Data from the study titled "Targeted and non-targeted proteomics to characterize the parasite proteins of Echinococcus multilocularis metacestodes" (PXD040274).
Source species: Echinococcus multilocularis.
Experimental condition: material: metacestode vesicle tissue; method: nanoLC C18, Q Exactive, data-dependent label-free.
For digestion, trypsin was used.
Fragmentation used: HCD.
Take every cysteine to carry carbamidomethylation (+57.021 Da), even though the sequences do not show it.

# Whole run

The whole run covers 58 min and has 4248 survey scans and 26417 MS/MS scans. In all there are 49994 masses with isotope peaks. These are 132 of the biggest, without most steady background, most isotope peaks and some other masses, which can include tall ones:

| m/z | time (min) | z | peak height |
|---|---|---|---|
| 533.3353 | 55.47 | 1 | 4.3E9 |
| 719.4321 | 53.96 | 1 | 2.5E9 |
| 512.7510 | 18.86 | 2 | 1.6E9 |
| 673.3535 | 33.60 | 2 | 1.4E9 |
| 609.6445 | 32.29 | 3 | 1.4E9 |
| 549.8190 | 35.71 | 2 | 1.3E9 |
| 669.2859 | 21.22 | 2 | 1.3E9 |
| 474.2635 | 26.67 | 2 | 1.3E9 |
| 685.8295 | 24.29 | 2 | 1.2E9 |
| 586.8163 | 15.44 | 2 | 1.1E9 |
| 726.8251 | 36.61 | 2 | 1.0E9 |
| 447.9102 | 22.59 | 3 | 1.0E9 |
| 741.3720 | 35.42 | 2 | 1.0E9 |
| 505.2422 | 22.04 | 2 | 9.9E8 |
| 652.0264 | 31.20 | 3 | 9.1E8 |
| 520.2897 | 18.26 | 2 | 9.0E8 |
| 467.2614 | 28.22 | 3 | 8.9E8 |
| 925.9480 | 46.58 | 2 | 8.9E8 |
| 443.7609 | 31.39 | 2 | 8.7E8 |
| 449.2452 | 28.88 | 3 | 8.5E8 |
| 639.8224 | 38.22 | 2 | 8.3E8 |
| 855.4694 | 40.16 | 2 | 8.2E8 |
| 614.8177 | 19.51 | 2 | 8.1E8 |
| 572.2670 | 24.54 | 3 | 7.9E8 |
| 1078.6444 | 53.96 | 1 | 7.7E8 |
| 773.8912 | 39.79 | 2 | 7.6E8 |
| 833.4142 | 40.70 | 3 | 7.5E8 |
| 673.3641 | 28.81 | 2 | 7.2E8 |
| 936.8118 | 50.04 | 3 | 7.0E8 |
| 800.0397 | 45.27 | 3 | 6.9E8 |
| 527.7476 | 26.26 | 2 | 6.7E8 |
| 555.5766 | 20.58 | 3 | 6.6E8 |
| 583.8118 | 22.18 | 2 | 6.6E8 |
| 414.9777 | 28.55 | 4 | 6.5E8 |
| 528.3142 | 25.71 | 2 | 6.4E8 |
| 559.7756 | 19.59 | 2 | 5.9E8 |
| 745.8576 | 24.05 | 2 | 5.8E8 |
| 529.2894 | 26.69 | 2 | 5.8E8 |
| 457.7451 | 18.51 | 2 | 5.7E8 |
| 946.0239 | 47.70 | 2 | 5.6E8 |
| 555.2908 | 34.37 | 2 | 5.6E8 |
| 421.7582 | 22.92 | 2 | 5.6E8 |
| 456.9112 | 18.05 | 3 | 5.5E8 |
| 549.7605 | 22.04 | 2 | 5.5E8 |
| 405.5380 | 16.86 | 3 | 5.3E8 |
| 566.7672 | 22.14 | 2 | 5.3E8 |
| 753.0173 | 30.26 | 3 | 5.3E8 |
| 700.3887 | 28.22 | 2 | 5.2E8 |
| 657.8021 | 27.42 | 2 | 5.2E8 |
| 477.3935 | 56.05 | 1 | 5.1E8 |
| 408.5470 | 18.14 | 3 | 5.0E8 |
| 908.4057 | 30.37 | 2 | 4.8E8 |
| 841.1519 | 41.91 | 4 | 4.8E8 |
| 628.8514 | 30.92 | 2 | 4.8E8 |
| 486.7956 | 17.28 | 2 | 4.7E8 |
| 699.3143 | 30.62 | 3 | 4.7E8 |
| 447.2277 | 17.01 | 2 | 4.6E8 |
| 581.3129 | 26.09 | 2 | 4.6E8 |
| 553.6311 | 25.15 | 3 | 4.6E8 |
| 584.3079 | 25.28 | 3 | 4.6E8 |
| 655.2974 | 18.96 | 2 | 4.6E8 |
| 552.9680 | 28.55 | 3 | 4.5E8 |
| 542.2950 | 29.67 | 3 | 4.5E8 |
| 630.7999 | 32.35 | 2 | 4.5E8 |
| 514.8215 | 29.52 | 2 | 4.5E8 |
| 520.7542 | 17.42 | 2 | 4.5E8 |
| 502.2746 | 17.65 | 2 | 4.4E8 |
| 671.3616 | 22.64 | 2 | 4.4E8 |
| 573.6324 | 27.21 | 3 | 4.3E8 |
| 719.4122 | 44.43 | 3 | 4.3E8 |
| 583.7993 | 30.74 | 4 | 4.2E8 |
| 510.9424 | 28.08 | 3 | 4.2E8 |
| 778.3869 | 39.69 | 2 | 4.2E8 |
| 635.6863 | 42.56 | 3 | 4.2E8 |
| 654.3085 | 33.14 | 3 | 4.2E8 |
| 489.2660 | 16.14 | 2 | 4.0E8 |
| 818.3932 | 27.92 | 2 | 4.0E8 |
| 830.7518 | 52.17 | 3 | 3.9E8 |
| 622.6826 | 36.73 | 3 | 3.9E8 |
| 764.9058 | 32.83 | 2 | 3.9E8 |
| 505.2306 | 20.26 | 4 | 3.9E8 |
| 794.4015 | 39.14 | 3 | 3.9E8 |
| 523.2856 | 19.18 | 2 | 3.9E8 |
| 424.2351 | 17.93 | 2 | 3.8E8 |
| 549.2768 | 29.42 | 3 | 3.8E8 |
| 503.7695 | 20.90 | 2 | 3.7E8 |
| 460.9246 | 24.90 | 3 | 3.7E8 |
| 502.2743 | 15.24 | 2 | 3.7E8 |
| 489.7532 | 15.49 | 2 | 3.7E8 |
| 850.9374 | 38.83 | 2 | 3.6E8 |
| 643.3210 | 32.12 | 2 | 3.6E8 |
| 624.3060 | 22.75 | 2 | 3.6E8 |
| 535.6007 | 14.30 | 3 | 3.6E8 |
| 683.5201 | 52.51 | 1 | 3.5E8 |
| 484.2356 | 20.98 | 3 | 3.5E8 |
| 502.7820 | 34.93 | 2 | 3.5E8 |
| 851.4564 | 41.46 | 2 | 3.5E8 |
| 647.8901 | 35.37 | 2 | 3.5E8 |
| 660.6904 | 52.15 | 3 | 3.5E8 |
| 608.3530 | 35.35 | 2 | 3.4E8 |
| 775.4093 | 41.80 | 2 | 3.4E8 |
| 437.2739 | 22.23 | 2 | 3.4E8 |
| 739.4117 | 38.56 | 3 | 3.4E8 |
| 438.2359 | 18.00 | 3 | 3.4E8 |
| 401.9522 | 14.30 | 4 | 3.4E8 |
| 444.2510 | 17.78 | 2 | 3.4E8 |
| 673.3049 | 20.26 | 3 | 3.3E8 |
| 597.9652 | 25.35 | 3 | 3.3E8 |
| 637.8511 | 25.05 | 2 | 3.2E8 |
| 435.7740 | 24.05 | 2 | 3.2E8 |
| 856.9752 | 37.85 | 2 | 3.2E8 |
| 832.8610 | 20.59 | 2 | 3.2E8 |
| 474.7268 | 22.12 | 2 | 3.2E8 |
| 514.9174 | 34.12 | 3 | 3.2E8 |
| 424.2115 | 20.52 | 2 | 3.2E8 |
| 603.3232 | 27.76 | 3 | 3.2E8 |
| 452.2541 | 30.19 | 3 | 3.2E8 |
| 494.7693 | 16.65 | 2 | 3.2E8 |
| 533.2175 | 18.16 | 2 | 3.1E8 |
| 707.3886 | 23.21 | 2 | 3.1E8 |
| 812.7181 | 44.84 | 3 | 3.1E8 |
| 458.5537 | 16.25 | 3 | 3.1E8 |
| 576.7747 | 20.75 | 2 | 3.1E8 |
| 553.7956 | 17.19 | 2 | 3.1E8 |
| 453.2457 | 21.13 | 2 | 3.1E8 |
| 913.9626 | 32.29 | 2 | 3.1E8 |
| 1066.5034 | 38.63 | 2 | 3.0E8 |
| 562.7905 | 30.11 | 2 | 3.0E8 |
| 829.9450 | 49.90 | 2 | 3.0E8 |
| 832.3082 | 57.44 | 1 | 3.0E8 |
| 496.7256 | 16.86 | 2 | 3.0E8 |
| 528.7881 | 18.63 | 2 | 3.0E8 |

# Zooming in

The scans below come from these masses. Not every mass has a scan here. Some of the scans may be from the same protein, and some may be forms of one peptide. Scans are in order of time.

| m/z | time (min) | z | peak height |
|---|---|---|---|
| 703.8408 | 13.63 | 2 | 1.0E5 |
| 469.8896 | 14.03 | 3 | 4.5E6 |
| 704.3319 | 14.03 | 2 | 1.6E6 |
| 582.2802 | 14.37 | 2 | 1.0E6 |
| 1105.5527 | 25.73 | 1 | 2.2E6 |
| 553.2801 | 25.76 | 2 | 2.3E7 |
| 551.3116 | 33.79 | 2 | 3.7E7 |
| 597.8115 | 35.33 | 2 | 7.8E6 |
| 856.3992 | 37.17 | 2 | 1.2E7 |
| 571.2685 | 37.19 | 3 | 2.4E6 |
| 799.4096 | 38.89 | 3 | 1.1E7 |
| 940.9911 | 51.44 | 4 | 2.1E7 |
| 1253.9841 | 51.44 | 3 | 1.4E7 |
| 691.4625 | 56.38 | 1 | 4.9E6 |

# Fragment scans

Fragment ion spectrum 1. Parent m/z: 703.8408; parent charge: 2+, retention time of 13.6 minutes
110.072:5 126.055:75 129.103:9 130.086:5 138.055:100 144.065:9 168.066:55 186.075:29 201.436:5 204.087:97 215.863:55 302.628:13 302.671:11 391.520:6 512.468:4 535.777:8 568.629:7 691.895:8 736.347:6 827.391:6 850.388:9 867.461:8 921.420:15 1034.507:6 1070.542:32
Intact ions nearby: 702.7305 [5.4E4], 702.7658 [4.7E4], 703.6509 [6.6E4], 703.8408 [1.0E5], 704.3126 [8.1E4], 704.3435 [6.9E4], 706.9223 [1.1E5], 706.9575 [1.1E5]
Peptide call: VGSEIANGDSSKDK (prob. 90%)
Protein: long-chain-fatty-acid--CoA ligase (EmuJ_000078800, A0A087VXW2)
Annotation:
129.10 a2
130.09 y1-NH3
736.35 y7
850.39 y8
921.42 y9
1034.51 y10

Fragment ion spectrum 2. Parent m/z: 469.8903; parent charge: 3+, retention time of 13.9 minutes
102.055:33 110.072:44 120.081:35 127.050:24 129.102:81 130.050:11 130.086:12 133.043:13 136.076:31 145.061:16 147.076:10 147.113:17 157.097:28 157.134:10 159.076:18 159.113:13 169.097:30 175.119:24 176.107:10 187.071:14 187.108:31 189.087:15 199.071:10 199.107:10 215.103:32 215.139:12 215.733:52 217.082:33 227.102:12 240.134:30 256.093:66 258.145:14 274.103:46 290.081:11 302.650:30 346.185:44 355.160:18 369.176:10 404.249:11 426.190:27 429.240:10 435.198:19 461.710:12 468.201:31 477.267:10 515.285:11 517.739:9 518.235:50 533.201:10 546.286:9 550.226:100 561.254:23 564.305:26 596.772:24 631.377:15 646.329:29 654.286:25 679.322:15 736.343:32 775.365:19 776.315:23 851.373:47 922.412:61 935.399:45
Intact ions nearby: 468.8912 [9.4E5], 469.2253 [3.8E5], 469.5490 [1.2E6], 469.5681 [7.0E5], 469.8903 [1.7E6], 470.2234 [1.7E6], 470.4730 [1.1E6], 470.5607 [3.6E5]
Compared with scan 1, the neutral mass is about 0.98 Da heavier. Recurring here: scan 1's y7. Shifted by that mass: that scan's y8 to 851.37, y9 to 922.41.
Peptide call: VGSEIAN[+0.9840]GDSSKDK (prob. 99%)
Protein: long-chain-fatty-acid--CoA ligase (EmuJ_000078800, A0A087VXW2)
Annotation:
102.06 Imm-E
129.10 a2
130.09 y1-NH3
147.11 y1
157.10 b2
187.11 y3-NH3 2+
256.09 int. GSE-H2O
274.10 int. GSE
355.16 b4-H2O
426.19 y8 2+
461.71 y9 2+
477.27 y4
546.29 y5-H2O
679.32 y6
736.34 y7
851.37 y8
922.41 y9

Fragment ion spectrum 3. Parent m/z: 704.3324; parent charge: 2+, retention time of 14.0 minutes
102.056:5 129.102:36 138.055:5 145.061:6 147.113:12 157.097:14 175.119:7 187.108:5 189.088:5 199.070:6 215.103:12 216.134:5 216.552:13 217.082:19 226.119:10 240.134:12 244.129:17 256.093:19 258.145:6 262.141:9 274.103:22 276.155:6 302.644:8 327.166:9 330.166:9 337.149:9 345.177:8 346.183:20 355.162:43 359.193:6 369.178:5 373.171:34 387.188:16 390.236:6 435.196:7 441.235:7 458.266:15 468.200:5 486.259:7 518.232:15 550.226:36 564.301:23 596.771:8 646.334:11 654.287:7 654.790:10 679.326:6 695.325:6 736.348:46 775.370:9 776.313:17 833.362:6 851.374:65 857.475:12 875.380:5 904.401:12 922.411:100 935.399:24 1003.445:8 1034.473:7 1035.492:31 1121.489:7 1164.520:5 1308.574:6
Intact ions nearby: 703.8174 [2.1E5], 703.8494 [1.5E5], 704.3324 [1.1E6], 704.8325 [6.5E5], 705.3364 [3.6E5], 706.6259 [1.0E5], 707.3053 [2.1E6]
Same neutral mass as scan 2, at another charge and at about the same time. Recurring here: that scan's b2, y1, y6, y7, y8 and y9.
Peptide call: VGSEIAN[+0.9840]GDSSKDK (prob. 99%)
Protein: long-chain-fatty-acid--CoA ligase (EmuJ_000078800, A0A087VXW2)
Annotation:
102.06 Imm-E
129.10 a2
145.06 int. GS
147.11 y1
157.10 b2
189.09 int. SE-CO
199.07 int. SE-H2O
216.13 a3
217.08 int. SE
226.12 b3-H2O
244.13 b3
256.09 int. GSE-H2O
262.14 y2
274.10 int. GSE
330.17 int. SEI
345.18 a4
355.16 b4-H2O
373.17 b4
387.19 int. GSEI
390.24 y3
486.26 b5
564.30 y5
654.79 y13 2+
679.33 y6
695.33 precursor-H2O 2+
736.35 y7
833.36 y8-H2O
851.37 y8
904.40 y9-H2O
922.41 y9
1035.49 y10
1164.52 y11
1308.57 y13

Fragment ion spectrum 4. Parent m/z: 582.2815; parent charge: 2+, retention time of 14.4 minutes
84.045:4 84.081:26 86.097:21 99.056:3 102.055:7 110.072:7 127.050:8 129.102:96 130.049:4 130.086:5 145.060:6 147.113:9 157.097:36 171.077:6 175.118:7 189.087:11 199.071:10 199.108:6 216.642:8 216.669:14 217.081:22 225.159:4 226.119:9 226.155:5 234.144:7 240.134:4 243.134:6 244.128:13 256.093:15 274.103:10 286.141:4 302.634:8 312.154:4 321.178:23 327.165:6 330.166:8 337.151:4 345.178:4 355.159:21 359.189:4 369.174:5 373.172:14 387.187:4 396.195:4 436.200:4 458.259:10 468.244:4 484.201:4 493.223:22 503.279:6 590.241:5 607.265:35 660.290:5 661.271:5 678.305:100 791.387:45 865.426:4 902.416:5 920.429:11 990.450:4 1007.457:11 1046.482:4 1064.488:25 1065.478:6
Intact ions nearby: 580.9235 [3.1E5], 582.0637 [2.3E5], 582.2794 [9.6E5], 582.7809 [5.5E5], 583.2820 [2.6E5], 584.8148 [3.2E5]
Against scan 1, the neutral mass is about 243.12 Da lighter. Shifted by that mass: scan 1's y7 to 493.22 (y5 here), y8 to 607.27 (y6 here), y9 to 678.31 (y7 here), y10 to 791.39 (y8 here).
Peptide call: VGSEIANGDSSK (prob. 99%)
Protein: long-chain-fatty-acid--CoA ligase (EmuJ_000078800, A0A087VXW2)
Annotation:
84.05 Imm-E-H2O
84.08 Imm-K-NH3
86.10 Imm-L/I
102.06 Imm-E
127.05 int. GS-H2O
129.10 a2
130.09 y1-NH3
145.06 int. GS
147.11 y1
157.10 b2
189.09 int. SE-CO
199.07 int. SE-H2O
217.08 int. SE
226.12 b3-H2O
234.14 y2
243.13 int. EI
244.13 b3
256.09 int. GSE-H2O
274.10 int. GSE
312.15 int. SEI-H2O
321.18 y3
330.17 int. SEI
345.18 a4
355.16 b4-H2O
373.17 b4
387.19 y8-H2O 2+
396.20 y8 2+
436.20 y4
468.24 b5-H2O
493.22 y5
590.24 y6-NH3
607.27 y6
660.29 y7-H2O
661.27 y7-NH3
678.31 y7
791.39 y8
902.42 y9-H2O
920.43 y9
1007.46 y10
1046.48 y11-H2O
1064.49 y11

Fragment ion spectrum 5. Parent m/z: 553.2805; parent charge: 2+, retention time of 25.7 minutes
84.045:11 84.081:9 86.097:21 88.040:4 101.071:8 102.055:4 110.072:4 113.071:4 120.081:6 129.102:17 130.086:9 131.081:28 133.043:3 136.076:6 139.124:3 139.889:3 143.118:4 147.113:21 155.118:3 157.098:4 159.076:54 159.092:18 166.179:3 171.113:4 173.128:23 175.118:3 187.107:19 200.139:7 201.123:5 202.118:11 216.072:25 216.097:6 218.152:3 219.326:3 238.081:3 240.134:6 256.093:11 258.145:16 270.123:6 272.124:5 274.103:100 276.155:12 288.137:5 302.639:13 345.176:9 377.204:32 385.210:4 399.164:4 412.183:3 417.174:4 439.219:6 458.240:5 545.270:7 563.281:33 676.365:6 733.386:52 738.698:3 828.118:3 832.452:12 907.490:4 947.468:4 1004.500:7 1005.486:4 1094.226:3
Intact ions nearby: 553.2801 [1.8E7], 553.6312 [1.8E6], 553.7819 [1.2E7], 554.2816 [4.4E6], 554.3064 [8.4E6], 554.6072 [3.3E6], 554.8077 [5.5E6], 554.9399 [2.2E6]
Peptide call: TGDVGIWTEK (prob. 99%)
Protein: long-chain-fatty-acid--CoA ligase (EmuJ_000078800, A0A087VXW2)
Annotation:
84.05 Imm-E-H2O
84.08 Imm-K-NH3
86.10 Imm-L/I
88.04 Imm-D
102.06 Imm-E
129.10 y1-H2O
130.09 y1-NH3
131.08 a2
143.12 int. GI-CO
147.11 y1
157.10 int. VG
159.08 b2
159.09 Imm-W
171.11 int. GI
256.09 b3-H2O
258.15 y2-H2O
272.12 int. GDV
274.10 b3
276.16 y2
377.20 y3
385.21 int. DVGI
399.16 int. WTE-H2O
412.18 b5-H2O
417.17 int. WTE
458.24 int. GIWT
545.27 y4-H2O
563.28 y4
676.37 y5
733.39 y6
832.45 y7
1004.50 y9

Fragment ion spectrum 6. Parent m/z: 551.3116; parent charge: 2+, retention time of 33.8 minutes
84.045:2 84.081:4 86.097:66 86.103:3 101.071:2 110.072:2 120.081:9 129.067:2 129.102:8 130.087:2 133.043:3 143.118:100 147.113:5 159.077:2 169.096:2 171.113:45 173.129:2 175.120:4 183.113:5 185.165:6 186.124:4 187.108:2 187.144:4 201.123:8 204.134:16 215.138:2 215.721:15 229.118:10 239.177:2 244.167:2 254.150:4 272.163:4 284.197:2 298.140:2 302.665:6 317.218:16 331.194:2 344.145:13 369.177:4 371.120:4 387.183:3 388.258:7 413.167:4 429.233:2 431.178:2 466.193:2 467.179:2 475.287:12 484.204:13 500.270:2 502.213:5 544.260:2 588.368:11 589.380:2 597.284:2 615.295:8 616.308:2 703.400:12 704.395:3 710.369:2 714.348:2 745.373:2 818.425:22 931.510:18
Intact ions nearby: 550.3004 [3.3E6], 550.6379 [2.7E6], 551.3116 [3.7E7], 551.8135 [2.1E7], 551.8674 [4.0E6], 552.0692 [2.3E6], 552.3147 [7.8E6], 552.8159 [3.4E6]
Peptide call: AVLDDLSALGK (prob. 99%)
Protein: long-chain-fatty-acid--CoA ligase (EmuJ_000078800, A0A087VXW2)
Annotation:
84.08 Imm-K-NH3
86.10 Imm-L/I
129.10 y1-H2O
130.09 y1-NH3
143.12 a2
147.11 y1
159.08 int. SA
171.11 b2
173.13 int. LS-CO
183.11 int. LS-H2O
186.12 y2-H2O
187.11 y2-NH3
201.12 int. LS
204.13 y2
229.12 int. LD
254.15 int. LSA-H2O
272.16 int. LSA
284.20 b3
317.22 y3
344.15 int. LDD
388.26 y4
431.18 int. DDLS
475.29 y5
588.37 y6
703.40 y7
818.43 y8
931.51 y9

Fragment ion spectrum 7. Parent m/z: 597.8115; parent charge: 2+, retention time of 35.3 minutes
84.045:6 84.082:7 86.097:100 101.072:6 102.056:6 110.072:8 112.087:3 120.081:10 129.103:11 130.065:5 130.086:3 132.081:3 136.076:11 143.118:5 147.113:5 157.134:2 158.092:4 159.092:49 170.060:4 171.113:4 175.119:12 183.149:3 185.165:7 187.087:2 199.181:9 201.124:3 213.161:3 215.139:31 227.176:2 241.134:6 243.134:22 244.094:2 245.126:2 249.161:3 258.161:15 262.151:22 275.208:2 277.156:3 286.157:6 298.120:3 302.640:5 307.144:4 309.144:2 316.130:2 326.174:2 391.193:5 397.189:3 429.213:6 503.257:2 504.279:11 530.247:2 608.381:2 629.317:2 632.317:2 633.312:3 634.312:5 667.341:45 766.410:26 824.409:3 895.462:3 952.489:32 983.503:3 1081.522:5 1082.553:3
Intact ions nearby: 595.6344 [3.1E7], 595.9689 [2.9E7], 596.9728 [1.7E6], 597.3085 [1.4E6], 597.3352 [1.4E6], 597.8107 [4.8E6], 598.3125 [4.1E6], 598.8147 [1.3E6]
Peptide call: IEWVYLESR (prob. 99%)
Protein: long-chain-fatty-acid--CoA ligase (EmuJ_000078800, A0A087VXW2)
Annotation:
84.05 Imm-E-H2O
86.10 Imm-L/I
102.06 Imm-E
112.09 Imm-R-NH3
136.08 Imm-Y
158.09 y1-NH3
159.09 Imm-W
175.12 y1
215.14 a2
243.13 b2
245.13 y2-NH3
249.16 int. YL-CO
258.16 int. WV-CO
262.15 y2
277.16 int. YL
286.16 int. WV
298.12 int. EW-H2O
316.13 int. EW
391.19 y3
429.21 b3
504.28 y4
667.34 y5
766.41 y6
952.49 y7
1081.52 y8

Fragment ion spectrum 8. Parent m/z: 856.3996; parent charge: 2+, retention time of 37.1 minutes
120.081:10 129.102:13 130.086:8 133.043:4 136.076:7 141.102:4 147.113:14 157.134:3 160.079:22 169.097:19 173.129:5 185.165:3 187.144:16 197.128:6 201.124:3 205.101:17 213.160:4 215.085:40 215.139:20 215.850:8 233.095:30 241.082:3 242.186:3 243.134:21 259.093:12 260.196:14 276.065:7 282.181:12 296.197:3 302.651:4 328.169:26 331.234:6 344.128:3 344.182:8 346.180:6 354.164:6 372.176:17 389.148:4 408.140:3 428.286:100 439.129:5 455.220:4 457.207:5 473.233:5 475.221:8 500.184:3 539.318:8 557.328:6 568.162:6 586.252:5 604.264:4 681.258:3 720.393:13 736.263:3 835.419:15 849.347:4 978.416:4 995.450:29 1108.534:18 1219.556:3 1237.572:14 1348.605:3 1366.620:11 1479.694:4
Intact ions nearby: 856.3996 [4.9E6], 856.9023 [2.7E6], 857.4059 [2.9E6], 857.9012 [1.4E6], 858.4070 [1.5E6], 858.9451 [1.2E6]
Peptide call: MTIEELCDYEPAIK (prob. 99%)
Protein: long-chain-fatty-acid--CoA ligase (EmuJ_000078800, A0A087VXW2)
Annotation:
129.10 y1-H2O
130.09 y1-NH3
133.04 Imm-C(cam)
136.08 Imm-Y
141.10 int. PA-CO
147.11 y1
169.10 int. PA
187.14 int. TI-CO
197.13 int. TI-H2O
205.10 a2
215.09 b2-H2O
215.14 int. TI
233.10 b2
241.08 int. EE-H2O
242.19 y2-H2O
243.13 int. IE
259.09 int. EE
260.20 y2
276.07 int. CD
282.18 int. PAI
328.17 b3-H2O
331.23 y3
344.18 int. TIE
346.18 b3
354.16 int. IEE-H2O
372.18 int. IEE
389.15 int. LCD
408.14 int. DYE
428.29 y4
439.13 int. CDY
457.21 b4-H2O
475.22 b4
539.32 y5-H2O
557.33 y5
586.25 b5-H2O
604.26 b5
720.39 y6
835.42 y7
978.42 y8-NH3
995.45 y8
1108.53 y9
1219.56 y10-H2O
1237.57 y10
1348.61 y11-H2O
1366.62 y11
1479.69 y12

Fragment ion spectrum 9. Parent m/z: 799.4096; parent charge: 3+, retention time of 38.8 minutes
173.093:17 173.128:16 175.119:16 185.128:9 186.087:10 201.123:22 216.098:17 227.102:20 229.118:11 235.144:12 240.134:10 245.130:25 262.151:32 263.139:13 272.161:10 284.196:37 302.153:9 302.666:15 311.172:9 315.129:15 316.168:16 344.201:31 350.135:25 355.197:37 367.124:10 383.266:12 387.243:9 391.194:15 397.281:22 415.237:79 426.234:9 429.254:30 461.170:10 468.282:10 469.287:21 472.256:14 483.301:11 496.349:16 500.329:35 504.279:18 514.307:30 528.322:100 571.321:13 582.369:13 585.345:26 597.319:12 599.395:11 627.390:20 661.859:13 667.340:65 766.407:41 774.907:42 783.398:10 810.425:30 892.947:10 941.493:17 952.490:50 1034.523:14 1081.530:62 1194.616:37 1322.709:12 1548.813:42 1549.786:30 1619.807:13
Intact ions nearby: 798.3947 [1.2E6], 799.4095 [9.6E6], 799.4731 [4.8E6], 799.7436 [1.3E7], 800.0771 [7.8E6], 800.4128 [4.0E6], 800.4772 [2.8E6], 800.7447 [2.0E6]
Compared with scan 7, the neutral mass is about 1201.60 Da heavier. The peaks in common include scan 7's y1, y2, y3, y4, y5, y6, y7 and y8.
Peptide call: LSQGEYVAPEKIEWVYLESR (prob. 99%)
Protein: long-chain-fatty-acid--CoA ligase (EmuJ_000078800, A0A087VXW2)
Annotation:
173.13 a2
175.12 y1
201.12 b2
262.15 y2
311.17 b3-H2O
315.13 int. QGE
350.14 int. GEY
355.20 int. PEK
391.19 y3
426.23 int. APEK
468.28 int. PEKI
504.28 y4
661.86 y10 2+
667.34 y5
766.41 y6
774.91 y12 2+
810.43 y13 2+
941.49 y15 2+
952.49 y7
1034.52 y17 2+
1081.53 y8
1194.62 y9
1322.71 y10
1548.81 y12

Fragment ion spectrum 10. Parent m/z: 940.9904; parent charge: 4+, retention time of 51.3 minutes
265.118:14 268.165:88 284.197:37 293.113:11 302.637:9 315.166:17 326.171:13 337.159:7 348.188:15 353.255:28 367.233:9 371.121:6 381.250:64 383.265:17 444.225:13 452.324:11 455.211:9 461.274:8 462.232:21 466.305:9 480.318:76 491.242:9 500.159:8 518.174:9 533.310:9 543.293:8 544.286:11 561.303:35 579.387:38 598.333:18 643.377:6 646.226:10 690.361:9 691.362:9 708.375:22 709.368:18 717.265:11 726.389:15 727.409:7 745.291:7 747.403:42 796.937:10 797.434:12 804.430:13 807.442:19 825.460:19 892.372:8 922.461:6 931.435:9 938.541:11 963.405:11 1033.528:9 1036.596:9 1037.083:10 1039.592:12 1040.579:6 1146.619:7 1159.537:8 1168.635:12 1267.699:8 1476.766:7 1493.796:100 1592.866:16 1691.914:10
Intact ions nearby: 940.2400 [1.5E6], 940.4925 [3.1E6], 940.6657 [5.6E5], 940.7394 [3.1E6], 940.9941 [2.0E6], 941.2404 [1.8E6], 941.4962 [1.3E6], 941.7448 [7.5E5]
Peptide call: FVSQVFVDGDTEQAYPVAIVVPEVETLVQHINSK at M+3 (prob. 98%)
Protein: long-chain-fatty-acid--CoA ligase (EmuJ_000078800, A0A087VXW2)
Annotation:
268.17 int. PVA
284.20 int. VAI
315.17 int. VSQ
326.17 int. VPE
348.19 y3
381.25 int. PVAI
383.27 int. VAIV
444.23 b4-H2O
455.21 int. PEVE
461.27 y4
462.23 b4
480.32 int. PVAIV
533.31 a5
543.29 b5-H2O
561.30 b5
579.39 int. PVAIVV
598.33 y5
690.36 b6-H2O
691.36 b6-H2O iso1
708.38 b6
709.37 y6-NH3
726.39 y6
747.40 y13 2+
796.94 y14 2+
797.43 y14 2+ iso1
807.44 b7
825.46 y7
922.46 b8
938.54 y8
1036.60 y19 2+
1039.59 y9
1168.64 y10
1267.70 y11
1476.77 y13-NH3
1493.80 y13
1592.87 y14

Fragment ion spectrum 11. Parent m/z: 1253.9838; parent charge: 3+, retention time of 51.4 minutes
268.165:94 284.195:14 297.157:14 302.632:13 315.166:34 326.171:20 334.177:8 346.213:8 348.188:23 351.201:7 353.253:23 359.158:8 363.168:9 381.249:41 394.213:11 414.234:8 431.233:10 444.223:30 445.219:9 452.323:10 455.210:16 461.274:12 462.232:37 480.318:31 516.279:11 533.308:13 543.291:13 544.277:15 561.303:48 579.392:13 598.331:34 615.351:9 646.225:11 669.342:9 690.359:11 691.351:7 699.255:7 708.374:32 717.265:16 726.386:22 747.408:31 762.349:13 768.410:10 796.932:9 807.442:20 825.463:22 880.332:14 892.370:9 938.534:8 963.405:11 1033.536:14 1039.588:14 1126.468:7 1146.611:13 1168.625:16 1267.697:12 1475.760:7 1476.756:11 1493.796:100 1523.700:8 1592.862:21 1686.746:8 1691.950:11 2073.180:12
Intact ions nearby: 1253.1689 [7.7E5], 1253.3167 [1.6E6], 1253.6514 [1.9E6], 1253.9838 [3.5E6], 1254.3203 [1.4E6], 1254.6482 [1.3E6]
Peptide call: FVSQVFVDGDTEQAYPVAIVVPEVETLVQHINSK at M+2 (prob. 99%)
Protein: long-chain-fatty-acid--CoA ligase (EmuJ_000078800, A0A087VXW2)
Annotation:
268.17 int. PVA
284.20 int. VAI
297.16 int. VSQ-H2O
315.17 int. VSQ
326.17 int. VPE
334.18 b3
346.21 int. VFV
348.19 y3
359.16 int. TEQ
363.17 int. QAY
381.25 int. PVAI
414.23 int. VSQV
444.22 b4-H2O
455.21 int. PEVE
461.27 y4
462.23 b4
480.32 int. PVAIV
533.31 a5
543.29 b5-H2O
544.28 b5-NH3
561.30 b5
598.33 y5
669.34 int. PEVETL
690.36 b6-H2O
691.35 b6-NH3
708.37 b6
726.39 y6
747.41 y13 2+
796.93 y14 2+
807.44 b7
825.46 y7
938.53 y8
1039.59 y9
1168.63 y10
1267.70 y11
1475.76 y13-H2O
1476.76 y13-NH3
1493.80 y13
1523.70 b14
1592.86 y14
1686.75 b15
1691.95 y15

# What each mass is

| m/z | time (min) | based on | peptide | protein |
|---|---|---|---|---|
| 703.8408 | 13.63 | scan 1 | VGSEIANGDSSKDK | long-chain-fatty-acid--CoA ligase (A0A087VXW2) |
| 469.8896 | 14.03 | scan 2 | VGSEIAN[+0.9840]GDSSKDK | long-chain-fatty-acid--CoA ligase (A0A087VXW2) |
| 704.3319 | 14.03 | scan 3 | VGSEIAN[+0.9840]GDSSKDK | long-chain-fatty-acid--CoA ligase (A0A087VXW2) |
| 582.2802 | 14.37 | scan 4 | VGSEIANGDSSK | long-chain-fatty-acid--CoA ligase (A0A087VXW2) |
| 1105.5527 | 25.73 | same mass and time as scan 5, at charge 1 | TGDVGIWTEK | long-chain-fatty-acid--CoA ligase (A0A087VXW2) |
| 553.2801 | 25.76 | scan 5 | TGDVGIWTEK | long-chain-fatty-acid--CoA ligase (A0A087VXW2) |
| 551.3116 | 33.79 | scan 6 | AVLDDLSALGK | long-chain-fatty-acid--CoA ligase (A0A087VXW2) |
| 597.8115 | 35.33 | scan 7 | IEWVYLESR | long-chain-fatty-acid--CoA ligase (A0A087VXW2) |
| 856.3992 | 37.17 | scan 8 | MTIEELCDYEPAIK | long-chain-fatty-acid--CoA ligase (A0A087VXW2) |
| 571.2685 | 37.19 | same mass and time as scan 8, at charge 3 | MTIEELCDYEPAIK | long-chain-fatty-acid--CoA ligase (A0A087VXW2) |
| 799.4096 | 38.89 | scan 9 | LSQGEYVAPEKIEWVYLESR | long-chain-fatty-acid--CoA ligase (A0A087VXW2) |
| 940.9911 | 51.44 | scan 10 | FVSQVFVDGDTEQAYPVAIVVPEVETLVQHINSK at M+3 | long-chain-fatty-acid--CoA ligase (A0A087VXW2) |
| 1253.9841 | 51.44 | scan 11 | FVSQVFVDGDTEQAYPVAIVVPEVETLVQHINSK at M+2 | long-chain-fatty-acid--CoA ligase (A0A087VXW2) |
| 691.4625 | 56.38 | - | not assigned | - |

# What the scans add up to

- Scans 1, 2, 3, 4, 5, 6, 7, 8, 9, 10 and 11: 8 peptides of long-chain-fatty-acid--CoA ligase (EmuJ_000078800, A0A087VXW2). These scans cover residues 541-550, 565-632 and 674-698 of its 754 residues.